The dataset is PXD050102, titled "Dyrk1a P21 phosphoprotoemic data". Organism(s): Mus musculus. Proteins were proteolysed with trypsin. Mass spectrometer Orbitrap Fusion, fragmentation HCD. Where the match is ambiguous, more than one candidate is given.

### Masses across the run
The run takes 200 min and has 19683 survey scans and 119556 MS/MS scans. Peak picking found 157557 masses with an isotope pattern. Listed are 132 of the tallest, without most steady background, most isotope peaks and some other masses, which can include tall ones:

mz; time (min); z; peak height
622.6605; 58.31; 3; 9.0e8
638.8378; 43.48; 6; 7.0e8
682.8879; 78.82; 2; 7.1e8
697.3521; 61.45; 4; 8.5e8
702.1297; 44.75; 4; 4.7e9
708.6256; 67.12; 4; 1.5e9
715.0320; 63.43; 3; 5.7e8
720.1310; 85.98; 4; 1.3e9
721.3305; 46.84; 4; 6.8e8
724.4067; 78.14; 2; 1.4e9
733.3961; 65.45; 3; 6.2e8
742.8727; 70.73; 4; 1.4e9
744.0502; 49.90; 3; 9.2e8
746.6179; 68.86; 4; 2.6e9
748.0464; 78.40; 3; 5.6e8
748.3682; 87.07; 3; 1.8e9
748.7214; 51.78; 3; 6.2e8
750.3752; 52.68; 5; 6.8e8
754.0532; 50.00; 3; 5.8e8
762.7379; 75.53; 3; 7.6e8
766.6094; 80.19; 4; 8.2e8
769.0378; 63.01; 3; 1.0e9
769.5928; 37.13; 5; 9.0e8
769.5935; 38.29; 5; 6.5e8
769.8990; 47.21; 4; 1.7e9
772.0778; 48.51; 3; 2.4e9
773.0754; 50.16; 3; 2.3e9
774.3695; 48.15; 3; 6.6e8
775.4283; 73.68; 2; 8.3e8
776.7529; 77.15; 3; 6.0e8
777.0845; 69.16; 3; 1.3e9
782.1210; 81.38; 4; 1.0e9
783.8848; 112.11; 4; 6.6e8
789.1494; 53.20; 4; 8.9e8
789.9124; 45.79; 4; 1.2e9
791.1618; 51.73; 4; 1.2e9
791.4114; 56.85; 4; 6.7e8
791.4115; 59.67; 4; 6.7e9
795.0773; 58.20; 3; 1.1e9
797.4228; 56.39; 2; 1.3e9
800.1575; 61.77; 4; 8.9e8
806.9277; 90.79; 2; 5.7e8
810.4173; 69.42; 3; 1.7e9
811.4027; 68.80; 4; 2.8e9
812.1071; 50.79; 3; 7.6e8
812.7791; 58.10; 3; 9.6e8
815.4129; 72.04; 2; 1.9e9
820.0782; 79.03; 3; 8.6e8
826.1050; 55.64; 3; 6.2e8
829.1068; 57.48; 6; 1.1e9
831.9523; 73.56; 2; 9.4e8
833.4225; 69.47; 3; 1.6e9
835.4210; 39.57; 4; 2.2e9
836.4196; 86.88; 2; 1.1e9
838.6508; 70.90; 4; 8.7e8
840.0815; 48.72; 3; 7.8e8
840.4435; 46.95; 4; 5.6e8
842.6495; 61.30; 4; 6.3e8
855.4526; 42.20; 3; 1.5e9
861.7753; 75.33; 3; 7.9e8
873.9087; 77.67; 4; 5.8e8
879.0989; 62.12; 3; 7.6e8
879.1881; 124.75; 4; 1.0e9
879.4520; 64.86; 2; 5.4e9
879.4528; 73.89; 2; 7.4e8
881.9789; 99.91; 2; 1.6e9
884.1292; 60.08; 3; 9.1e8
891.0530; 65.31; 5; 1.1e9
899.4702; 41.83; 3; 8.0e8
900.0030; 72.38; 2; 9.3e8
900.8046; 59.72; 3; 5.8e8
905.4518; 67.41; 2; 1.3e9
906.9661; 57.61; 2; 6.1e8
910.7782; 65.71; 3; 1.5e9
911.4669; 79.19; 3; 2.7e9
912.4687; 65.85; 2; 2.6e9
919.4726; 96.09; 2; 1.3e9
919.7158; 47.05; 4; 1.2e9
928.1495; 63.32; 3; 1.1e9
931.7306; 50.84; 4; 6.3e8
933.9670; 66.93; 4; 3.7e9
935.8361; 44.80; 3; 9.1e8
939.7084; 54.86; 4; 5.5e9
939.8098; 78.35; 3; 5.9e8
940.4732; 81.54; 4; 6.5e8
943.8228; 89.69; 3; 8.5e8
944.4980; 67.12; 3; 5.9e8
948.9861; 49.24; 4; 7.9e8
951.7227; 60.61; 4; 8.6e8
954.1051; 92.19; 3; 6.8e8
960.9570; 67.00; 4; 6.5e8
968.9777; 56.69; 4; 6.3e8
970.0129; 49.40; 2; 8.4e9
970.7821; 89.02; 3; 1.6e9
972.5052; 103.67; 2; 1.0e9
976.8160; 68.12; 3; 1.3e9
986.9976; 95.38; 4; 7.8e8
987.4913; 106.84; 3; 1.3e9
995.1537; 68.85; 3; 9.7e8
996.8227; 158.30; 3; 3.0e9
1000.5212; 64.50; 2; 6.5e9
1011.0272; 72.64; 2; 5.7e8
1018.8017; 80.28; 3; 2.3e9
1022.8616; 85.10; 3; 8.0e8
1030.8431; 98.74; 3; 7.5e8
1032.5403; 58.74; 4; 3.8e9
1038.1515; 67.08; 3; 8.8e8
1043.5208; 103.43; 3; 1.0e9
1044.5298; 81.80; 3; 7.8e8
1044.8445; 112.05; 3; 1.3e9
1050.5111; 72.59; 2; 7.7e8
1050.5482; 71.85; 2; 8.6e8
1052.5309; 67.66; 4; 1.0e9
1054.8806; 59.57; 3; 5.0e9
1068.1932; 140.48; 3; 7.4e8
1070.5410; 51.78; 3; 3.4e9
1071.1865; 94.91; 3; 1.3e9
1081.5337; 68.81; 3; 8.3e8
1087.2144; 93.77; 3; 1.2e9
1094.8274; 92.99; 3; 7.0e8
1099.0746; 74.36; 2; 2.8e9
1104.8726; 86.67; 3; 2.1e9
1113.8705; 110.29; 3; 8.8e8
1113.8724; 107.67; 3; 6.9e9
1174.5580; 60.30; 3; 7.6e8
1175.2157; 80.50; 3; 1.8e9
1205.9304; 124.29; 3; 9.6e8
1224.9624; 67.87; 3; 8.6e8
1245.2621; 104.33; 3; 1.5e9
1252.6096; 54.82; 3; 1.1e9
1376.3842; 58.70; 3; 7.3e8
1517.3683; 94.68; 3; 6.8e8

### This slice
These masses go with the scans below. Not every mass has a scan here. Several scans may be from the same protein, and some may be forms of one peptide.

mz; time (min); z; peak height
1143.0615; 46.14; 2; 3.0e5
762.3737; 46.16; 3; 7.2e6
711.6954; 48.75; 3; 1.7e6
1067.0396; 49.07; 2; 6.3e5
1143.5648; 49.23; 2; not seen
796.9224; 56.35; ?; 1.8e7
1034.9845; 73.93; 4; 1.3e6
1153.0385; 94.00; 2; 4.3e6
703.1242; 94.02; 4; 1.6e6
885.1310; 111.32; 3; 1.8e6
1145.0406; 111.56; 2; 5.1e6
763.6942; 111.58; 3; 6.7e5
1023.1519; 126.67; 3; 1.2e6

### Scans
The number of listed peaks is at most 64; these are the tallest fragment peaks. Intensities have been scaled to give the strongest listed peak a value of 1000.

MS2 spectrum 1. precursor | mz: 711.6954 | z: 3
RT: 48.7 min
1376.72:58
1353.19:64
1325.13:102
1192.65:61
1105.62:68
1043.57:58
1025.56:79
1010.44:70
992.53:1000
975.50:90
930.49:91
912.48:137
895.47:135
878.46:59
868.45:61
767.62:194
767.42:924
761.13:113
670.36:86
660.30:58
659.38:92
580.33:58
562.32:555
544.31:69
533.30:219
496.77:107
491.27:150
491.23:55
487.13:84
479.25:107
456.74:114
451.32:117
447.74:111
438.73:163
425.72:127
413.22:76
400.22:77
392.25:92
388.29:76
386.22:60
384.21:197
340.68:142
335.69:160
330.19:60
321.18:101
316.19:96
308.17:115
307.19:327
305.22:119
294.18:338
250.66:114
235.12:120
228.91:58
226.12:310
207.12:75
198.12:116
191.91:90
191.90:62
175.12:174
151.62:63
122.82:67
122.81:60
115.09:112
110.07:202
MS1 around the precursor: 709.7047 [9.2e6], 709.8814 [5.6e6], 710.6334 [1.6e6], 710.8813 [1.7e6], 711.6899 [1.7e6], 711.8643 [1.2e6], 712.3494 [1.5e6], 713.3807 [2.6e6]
What each peak is:
175.12,y1 +R
533.30,y5
670.36,y6 +H
335.69,y6(2+)
767.42,y7 +P
384.21,y7(2+)
895.47,y8 +Q
992.53,y9 +P
496.77,y9(2+)
1105.62,y10 +L
1192.65,y11 +S
392.25,b1 +[TMTpro]-S
660.30,b3 +TS[Phospho]
878.46,y8-NH3
975.50,y9-NH3
544.31,y10-H2O(2+)
562.32,b3-H3PO4
659.38,b4-H3PO4
930.49,b7-H3PO4
1010.44,b7-H2O
1043.57,b8-H3PO4
198.12,int. PQ-CO
207.12,int. PH-CO
226.12,int. PQ
235.12,int. PH
110.07,imm H
305.22,tag ion
Putative IDs: {"[TMTpro]-STS[Phospho]PPSSLPQPHGSTLR": "75%", "[TMTpro]-ST[Phospho]SPPSSLPQPHGSTLR": "20%"}
From: Whirlin (Whrn, Q80VW5)

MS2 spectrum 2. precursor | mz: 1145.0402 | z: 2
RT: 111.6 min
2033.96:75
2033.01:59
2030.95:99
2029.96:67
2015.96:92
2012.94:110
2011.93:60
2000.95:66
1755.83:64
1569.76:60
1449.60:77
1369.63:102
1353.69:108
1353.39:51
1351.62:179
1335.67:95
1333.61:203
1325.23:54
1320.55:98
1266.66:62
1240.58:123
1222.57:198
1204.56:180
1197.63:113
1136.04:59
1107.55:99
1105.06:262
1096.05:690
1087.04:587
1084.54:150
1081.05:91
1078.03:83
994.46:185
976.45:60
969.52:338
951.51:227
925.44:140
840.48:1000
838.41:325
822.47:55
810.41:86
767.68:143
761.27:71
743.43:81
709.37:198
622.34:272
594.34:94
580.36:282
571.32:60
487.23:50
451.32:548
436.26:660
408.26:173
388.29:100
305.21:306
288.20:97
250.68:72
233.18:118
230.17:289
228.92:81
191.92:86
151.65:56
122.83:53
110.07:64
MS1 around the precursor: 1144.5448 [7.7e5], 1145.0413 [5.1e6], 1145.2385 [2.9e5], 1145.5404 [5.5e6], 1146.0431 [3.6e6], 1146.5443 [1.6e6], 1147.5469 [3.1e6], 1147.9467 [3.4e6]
What each peak is:
451.32,y1 +K[TMTpro]
580.36,y2 +E
743.43,y3 +Y
840.48,y4 +P
969.52,y5 +E
1084.54,y6 +D
1197.63,y7 +L
436.26,b1 +[TMTpro]-M
622.34,b2 +W
709.37,b3 +S
838.41,b4 +E
925.44,b5 +S
1320.55,b8 +S[Phospho]LD
1449.60,b9 +E
822.47,y4-H2O
951.51,y5-H2O
1266.66,y8-H3PO4
1353.69,y9-H3PO4
1569.76,y11-H3PO4
1755.83,y12-H3PO4
994.46,b6-H3PO4
1107.55,b7-H3PO4
1222.57,b8-H3PO4
1351.62,b9-H3PO4
408.26,a1
594.34,a2
810.41,a4
1096.05,prec-H3PO4(2+)
1136.04,prec-H2O(2+)
305.21,tag ion
Putative IDs: {"[TMTpro]-MWSESS[Phospho]LDEPYEK[TMTpro]": "99%"}
From: FERM domain-containing protein 4A (Frmd4a, Q8BIE6)

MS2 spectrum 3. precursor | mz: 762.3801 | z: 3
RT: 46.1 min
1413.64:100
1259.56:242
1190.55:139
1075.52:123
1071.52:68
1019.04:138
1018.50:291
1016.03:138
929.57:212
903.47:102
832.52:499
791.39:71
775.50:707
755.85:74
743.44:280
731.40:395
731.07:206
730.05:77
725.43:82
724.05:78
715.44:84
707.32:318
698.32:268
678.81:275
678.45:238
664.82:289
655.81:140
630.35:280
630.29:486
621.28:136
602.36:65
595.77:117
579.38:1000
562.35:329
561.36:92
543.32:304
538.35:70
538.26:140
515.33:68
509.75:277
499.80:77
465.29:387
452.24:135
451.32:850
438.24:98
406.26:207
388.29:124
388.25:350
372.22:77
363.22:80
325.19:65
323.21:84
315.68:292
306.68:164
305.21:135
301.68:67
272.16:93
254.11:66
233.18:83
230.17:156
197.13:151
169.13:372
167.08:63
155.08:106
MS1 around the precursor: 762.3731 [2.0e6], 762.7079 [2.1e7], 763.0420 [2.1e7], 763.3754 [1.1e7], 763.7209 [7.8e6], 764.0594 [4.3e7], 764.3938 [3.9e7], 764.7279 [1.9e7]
What each peak is:
451.32,y1 +K[TMTpro]
579.38,y2 +Q
678.45,y3 +V
775.50,y4 +P
388.25,y4(2+)
832.52,y5 +G
929.57,y6 +P
465.29,y6(2+)
406.26,b1 +[TMTpro]-T
543.32,b2 +H
272.16,b2(2+)
630.35,b3 +S
315.68,b3(2+)
743.44,b4 +L
372.22,b4(2+)
903.47,b5 +C[Carbamidomethyl]
452.24,b5(2+)
561.36,y2-H2O
562.35,y2-NH3
499.80,y7-H3PO4(2+)
306.68,b3-H2O(2+)
725.43,b4-H2O
363.22,b4-H2O(2+)
515.33,a2
602.36,a3
715.44,a4
155.08,int. PG
169.13,int. PV-CO
197.13,int. PV
325.19,int. PVQ
305.21,tag ion
Putative IDs: {"[TMTpro]-THSLC[Carbamidomethyl]NGDS[Phospho]PGPVQK[TMTpro]": "99%"}
From: Kazrin (Kazn, Q69ZS8)

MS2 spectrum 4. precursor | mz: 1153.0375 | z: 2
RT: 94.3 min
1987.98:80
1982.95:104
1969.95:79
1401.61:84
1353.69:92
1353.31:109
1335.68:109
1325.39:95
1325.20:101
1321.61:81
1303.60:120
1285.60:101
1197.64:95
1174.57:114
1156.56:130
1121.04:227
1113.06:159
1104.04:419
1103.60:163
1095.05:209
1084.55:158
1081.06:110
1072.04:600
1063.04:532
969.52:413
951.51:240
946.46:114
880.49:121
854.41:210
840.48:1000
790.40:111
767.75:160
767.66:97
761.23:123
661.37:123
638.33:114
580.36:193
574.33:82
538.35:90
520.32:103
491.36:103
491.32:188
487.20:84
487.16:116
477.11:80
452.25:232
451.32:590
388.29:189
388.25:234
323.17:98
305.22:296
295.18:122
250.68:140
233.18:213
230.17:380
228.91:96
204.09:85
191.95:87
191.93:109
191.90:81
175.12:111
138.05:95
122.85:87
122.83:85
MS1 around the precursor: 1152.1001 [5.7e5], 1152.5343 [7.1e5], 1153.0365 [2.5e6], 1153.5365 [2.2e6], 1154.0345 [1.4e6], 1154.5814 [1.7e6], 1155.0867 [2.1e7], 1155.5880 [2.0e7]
Compared with scan 2, this peptide measures about 15.99 Da heavier. The peaks in common include scan 2's y1, y2, y4, y5, y6 and y7. Moved by the same mass: scan 2's b1 to 452.25, b2 to 638.33, b4 to 854.41.
What each peak is:
451.32,y1 +K[TMTpro]
580.36,y2 +E
840.48,y4 +PY
969.52,y5 +E
1084.55,y6 +D
1197.64,y7 +L
452.25,b1 +[TMTpro]-M[Oxidation]
638.33,b2 +W
854.41,b4 +SE
951.51,y5-H2O
1353.69,y9-H3PO4
574.33,b2-CH4SO
661.37,b3-CH4SO
790.40,b4-CH4SO
1104.04,prec-H3PO4(2+)
1121.04,prec-CH4SO(2+)
305.22,tag ion
Putative IDs: {"[TMTpro]-M[Oxidation]WSES[Phospho]SLDEPYEK[TMTpro]": "50%", "[TMTpro]-M[Oxidation]WSESS[Phospho]LDEPYEK[TMTpro]": "45%"}
From: FERM domain-containing protein 4A (Frmd4a, Q8BIE6)

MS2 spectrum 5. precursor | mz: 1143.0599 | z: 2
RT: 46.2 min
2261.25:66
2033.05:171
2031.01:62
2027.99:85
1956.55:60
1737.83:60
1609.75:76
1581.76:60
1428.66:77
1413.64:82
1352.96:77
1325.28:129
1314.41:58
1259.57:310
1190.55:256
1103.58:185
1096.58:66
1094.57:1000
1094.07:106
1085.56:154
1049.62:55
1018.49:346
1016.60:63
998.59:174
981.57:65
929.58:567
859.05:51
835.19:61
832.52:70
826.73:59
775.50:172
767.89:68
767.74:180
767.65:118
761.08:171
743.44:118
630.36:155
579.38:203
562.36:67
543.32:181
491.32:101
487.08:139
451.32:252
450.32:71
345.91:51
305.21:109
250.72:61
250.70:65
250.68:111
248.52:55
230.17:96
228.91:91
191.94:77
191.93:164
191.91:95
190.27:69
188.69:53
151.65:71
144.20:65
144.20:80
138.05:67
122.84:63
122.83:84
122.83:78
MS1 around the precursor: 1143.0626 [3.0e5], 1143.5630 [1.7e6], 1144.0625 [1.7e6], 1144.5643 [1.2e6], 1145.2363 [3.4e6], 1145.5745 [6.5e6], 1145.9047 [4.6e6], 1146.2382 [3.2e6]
Same neutral mass as scan 3, in a different charge state and at about the same time. Shared peaks include scan 3's b2, b3, b4, y1, y2, y4, y5 and y6.
What each peak is:
451.32,y1 +K[TMTpro]
579.38,y2 +Q
775.50,y4 +PV
832.52,y5 +G
929.58,y6 +P
1096.58,y7 +S[Phospho]
543.32,b2 +[TMTpro]-TH
630.36,b3 +S
743.44,b4 +L
562.36,y2-NH3
998.59,y7-H3PO4
1094.07,prec-H3PO4(2+)
305.21,tag ion
Putative IDs: {"[TMTpro]-THSLC[Carbamidomethyl]NGDS[Phospho]PGPVQK[TMTpro]": "99%"}
From: Kazrin (Kazn, Q69ZS8)

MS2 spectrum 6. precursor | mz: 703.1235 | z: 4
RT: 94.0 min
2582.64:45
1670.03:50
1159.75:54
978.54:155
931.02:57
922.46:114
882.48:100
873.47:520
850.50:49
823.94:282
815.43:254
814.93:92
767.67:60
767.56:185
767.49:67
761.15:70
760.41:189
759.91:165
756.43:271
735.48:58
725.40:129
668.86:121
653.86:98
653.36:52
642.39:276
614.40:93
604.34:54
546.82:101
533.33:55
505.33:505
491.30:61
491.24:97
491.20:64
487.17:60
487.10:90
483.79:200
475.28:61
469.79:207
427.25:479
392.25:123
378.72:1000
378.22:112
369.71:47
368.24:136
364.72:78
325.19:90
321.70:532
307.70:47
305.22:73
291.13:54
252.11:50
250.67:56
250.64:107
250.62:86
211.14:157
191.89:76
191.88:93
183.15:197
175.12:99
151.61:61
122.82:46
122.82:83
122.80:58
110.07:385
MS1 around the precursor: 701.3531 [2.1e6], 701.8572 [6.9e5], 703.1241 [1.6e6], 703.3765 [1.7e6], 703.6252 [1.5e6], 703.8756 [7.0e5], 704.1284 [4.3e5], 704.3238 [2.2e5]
What each peak is:
175.12,y1 +R
735.48,y3 +QK[TMTpro]
368.24,y3(2+)
850.50,y4 +D
546.82,y6(2+) +LE
604.34,y7(2+) +D
668.86,y8(2+) +E
725.40,y9(2+) +L
922.46,y12(2+) +VQS[Phospho]
392.25,b1 +[TMTpro]-S
505.33,b2 +L
642.39,b3 +H
321.70,b3(2+)
756.43,b4 +N
378.72,b4(2+)
427.25,b5(2+) +P
483.79,b6(2+) +I
533.33,b7(2+) +V
759.91,y10-H3PO4(2+)
823.94,y11-H3PO4(2+)
873.47,y12-H3PO4(2+)
978.54,y14-H3PO4(2+)
369.71,b4-H2O(2+)
475.28,b6-NH3(2+)
614.40,a3
183.15,int. PI-CO
211.14,int. PI
252.11,int. HN
325.19,int. NPI
110.07,imm H
305.22,tag ion
760.41,y10-H3PO4(2+) 13C
Putative IDs: {"[TMTpro]-SLHNPIVQS[Phospho]LEDLEDQK[TMTpro]R": "99%"}
From: Kazrin (Kazn, Q69ZS8)

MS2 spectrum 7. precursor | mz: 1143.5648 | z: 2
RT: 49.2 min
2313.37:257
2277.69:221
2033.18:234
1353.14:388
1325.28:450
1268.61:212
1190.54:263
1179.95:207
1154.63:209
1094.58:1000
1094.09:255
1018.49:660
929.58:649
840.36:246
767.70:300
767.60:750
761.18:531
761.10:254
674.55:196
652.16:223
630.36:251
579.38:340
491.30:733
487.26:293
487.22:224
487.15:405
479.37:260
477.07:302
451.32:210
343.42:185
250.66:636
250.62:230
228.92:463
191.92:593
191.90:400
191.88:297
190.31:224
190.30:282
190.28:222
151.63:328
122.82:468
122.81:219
Against scan 3, this peptide measures about 1.00 Da heavier. Shared peaks include scan 3's b3, y1, y2 and y6.
What each peak is:
451.32,y1 +K[TMTpro]
579.38,y2 +Q
929.58,y6
1268.61,y9 +GDS[Phospho]
630.36,b3 +[TMTpro]-THS
1018.49,b6 +LC[Carbamidomethyl]N[Deamidated]
1190.54,b8 +GD
1094.58,prec-H3PO4(2+)
Putative IDs: {"[TMTpro]-THSLC[Carbamidomethyl]N[Deamidated]GDS[Phospho]PGPVQK[TMTpro]": "80%", "something unlisted": "20%"}
From: Kazrin (Kazn, Q69ZS8), if the peptide is right

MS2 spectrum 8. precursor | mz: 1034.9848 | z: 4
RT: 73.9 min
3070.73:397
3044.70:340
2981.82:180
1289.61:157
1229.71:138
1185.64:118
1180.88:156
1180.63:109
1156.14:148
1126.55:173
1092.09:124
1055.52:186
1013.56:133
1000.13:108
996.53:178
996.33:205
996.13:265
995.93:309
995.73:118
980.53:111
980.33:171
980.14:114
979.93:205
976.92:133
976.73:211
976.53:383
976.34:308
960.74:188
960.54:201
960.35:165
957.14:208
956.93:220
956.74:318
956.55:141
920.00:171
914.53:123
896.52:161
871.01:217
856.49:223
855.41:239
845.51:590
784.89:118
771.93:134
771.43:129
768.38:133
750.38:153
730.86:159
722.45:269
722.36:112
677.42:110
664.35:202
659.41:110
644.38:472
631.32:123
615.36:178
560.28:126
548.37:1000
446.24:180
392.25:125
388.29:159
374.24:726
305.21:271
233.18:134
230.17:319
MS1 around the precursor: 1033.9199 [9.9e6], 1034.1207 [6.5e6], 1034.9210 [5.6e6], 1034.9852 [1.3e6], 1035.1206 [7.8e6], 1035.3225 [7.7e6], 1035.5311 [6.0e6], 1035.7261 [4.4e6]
What each peak is:
446.24,y4
560.28,y5 +N
631.32,y6 +A
768.38,y7 +H
855.41,y8 +S
1055.52,y10 +SI
1126.55,y11 +A
1289.61,y12 +Y
750.38,y14(2+) +PI
856.49,b5
730.86,b11(2+)
784.89,y15-H3PO4(2+)
644.38,b3-H2O
305.21,tag ion
Putative IDs: {"[TMTpro]-NRSPPPGTAPT[Phospho]PGPSSAQDSPSS[Phospho]PIYASISHANPSSR": "25%", "[TMTpro]-NRS[Phospho]PPPGTAPTPGPSSAQDSPSS[Phospho]PIYASISHANPSSR": "25%", "[TMTpro]-NRSPPPGT[Phospho]APTPGPSSAQDSPSS[Phospho]PIYASISHANPSSR": "15%", "something unlisted": "35%"}
From: Whirlin (Whrn, Q80VW5), if the peptide is right

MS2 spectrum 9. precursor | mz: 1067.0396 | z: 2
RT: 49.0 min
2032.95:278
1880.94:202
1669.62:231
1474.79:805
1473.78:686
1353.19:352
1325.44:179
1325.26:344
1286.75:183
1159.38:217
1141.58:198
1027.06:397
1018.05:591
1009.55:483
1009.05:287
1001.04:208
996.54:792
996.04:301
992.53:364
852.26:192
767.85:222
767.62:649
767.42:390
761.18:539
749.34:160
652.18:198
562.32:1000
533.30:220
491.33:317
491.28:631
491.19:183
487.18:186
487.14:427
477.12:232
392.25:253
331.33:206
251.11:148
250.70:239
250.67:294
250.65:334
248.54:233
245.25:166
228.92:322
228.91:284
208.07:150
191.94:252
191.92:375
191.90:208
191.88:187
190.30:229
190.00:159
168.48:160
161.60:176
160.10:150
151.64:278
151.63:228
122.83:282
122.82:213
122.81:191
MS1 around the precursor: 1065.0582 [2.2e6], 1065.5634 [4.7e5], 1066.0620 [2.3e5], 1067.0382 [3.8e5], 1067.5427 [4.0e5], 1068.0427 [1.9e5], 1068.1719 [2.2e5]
What each peak is:
533.30,y5
767.42,y7 +PH
992.53,y9 +PQ
1473.78,y14
392.25,b1 +[TMTpro]-S
562.32,b3-H3PO4
1018.05,prec-H3PO4(2+)
1474.79,y14 13C
Putative IDs: {"[TMTpro]-STS[Phospho]PPSSLPQPHGSTLR": "85%", "something unlisted": "15%"}
From: Whirlin (Whrn, Q80VW5)

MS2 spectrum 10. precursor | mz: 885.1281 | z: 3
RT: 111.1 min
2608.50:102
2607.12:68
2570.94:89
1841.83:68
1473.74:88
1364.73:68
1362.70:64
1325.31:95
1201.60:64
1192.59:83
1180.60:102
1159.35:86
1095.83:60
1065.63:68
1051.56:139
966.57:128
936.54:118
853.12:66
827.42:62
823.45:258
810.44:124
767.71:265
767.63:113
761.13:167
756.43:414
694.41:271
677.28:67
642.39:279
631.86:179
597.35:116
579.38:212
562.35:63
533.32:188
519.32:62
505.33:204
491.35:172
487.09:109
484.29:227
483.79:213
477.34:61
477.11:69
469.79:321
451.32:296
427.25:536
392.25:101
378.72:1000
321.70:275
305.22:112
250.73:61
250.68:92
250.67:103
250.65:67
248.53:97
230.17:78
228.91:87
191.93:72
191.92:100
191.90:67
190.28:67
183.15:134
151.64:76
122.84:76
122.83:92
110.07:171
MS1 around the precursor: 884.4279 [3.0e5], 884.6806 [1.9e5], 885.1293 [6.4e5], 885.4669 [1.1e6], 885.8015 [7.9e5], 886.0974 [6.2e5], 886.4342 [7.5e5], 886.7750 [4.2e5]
Against scan 6, the neutral mass is about 156.10 Da lighter. Shared peaks include that scan's b2, b3, b3(2+), b4, b4(2+), b5(2+), b6(2+) and b7(2+). Shifted by that mass: that scan's y3 to 579.38 (y2 here), y4 to 694.41 (y3 here).
What each peak is:
451.32,y1 +K[TMTpro]
579.38,y2 +Q
694.41,y3 +D
823.45,y4 +E
936.54,y5 +L
1051.56,y6 +D
1180.60,y7 +E
392.25,b1 +[TMTpro]-S
505.33,b2 +L
642.39,b3 +H
321.70,b3(2+)
756.43,b4 +N
378.72,b4(2+)
427.25,b5(2+) +P
966.57,b6 +I
483.79,b6(2+)
1065.63,b7 +V
533.32,b7(2+)
597.35,b8(2+) +Q
562.35,y2-NH3
1362.70,y9-H3PO4
631.86,b9-H3PO4(2+)
810.44,b12-H3PO4(2+)
477.34,a2
110.07,imm H
305.22,tag ion
484.29,b6(2+) 13C
Putative IDs: {"[TMTpro]-SLHNPIVQS[Phospho]LEDLEDQK[TMTpro]": "99%"}
From: Kazrin (Kazn, Q69ZS8)

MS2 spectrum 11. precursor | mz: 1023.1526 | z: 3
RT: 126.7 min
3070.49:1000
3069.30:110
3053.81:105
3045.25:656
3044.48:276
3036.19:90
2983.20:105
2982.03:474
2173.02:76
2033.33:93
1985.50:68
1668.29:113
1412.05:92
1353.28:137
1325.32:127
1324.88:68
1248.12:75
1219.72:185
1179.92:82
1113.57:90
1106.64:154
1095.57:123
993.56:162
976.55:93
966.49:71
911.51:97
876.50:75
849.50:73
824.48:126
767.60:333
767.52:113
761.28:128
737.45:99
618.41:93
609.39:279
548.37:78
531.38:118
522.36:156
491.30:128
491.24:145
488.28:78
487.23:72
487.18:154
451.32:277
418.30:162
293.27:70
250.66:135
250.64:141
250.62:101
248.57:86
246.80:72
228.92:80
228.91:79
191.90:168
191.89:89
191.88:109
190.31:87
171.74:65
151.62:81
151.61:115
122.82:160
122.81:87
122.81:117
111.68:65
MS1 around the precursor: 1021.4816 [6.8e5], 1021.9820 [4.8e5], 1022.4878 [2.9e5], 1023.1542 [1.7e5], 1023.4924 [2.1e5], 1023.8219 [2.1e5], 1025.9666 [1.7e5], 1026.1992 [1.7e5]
What each peak is:
451.32,y1 +K[TMTpro]
522.36,y2 +A
609.39,y3 +S
737.45,y4 +Q
824.48,y5 +S
911.51,y6 +S
1113.57,y8 +SD
418.30,b1 +[TMTpro]-I
531.38,b2 +I
618.41,b3 +S
849.50,b6 +GSS
993.56,b8 +GS
1106.64,b9 +L
1219.72,b10 +L
Putative IDs: {"[TMTpro]-IISGSSGSLLSS[Phospho]GS[Phospho]QESDSSQSAK[TMTpro]": "30%", "[TMTpro]-IISGSSGSLLS[Phospho]SGS[Phospho]QESDSSQSAK[TMTpro]": "20%", "[TMTpro]-IISGSSGSLLS[Phospho]S[Phospho]GSQESDSSQSAK[TMTpro]": "15%", "[TMTpro]-IISGSSGSLLSSGS[Phospho]QES[Phospho]DSSQSAK[TMTpro]": "10%", "something unlisted": "25%"}
From: FERM domain-containing protein 4A (Frmd4a, Q8BIE6), if the peptide is right

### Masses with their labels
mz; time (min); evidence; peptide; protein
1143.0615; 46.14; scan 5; [TMTpro]-THSLC[Carbamidomethyl]NGDS[Phospho]PGPVQK[TMTpro]; Kazn
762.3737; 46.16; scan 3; [TMTpro]-THSLC[Carbamidomethyl]NGDS[Phospho]PGPVQK[TMTpro]; Kazn
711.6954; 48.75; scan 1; [TMTpro]-STS[Phospho]PPSSLPQPHGSTLR (site uncertain); Whrn
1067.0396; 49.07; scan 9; [TMTpro]-STS[Phospho]PPSSLPQPHGSTLR; Whrn
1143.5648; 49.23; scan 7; [TMTpro]-THSLC[Carbamidomethyl]N[Deamidated]GDS[Phospho]PGPVQK[TMTpro] (uncertain); Kazn, if the peptide is right
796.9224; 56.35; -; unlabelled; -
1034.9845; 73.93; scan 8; [TMTpro]-NRSPPPGTAPT[Phospho]PGPSSAQDSPSS[Phospho]PIYASISHANPSSR (only a guess); Whrn, if the peptide is right
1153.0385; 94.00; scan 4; [TMTpro]-M[Oxidation]WSES[Phospho]SLDEPYEK[TMTpro] (site uncertain); Frmd4a
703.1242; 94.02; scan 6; [TMTpro]-SLHNPIVQS[Phospho]LEDLEDQK[TMTpro]R; Kazn
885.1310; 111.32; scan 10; [TMTpro]-SLHNPIVQS[Phospho]LEDLEDQK[TMTpro]; Kazn
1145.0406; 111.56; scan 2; [TMTpro]-MWSESS[Phospho]LDEPYEK[TMTpro]; Frmd4a
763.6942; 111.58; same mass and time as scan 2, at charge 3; [TMTpro]-MWSESS[Phospho]LDEPYEK[TMTpro]; Frmd4a
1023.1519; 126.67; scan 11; [TMTpro]-IISGSSGSLLSS[Phospho]GS[Phospho]QESDSSQSAK[TMTpro] (only a guess); Frmd4a, if the peptide is right

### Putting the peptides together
- Scans 3, 5, 6 and 10: 3 peptides of Kazrin (Kazn, Q69ZS8). These scans cover residues 348-380 of its 779 residues. Scan 7 may belong here too.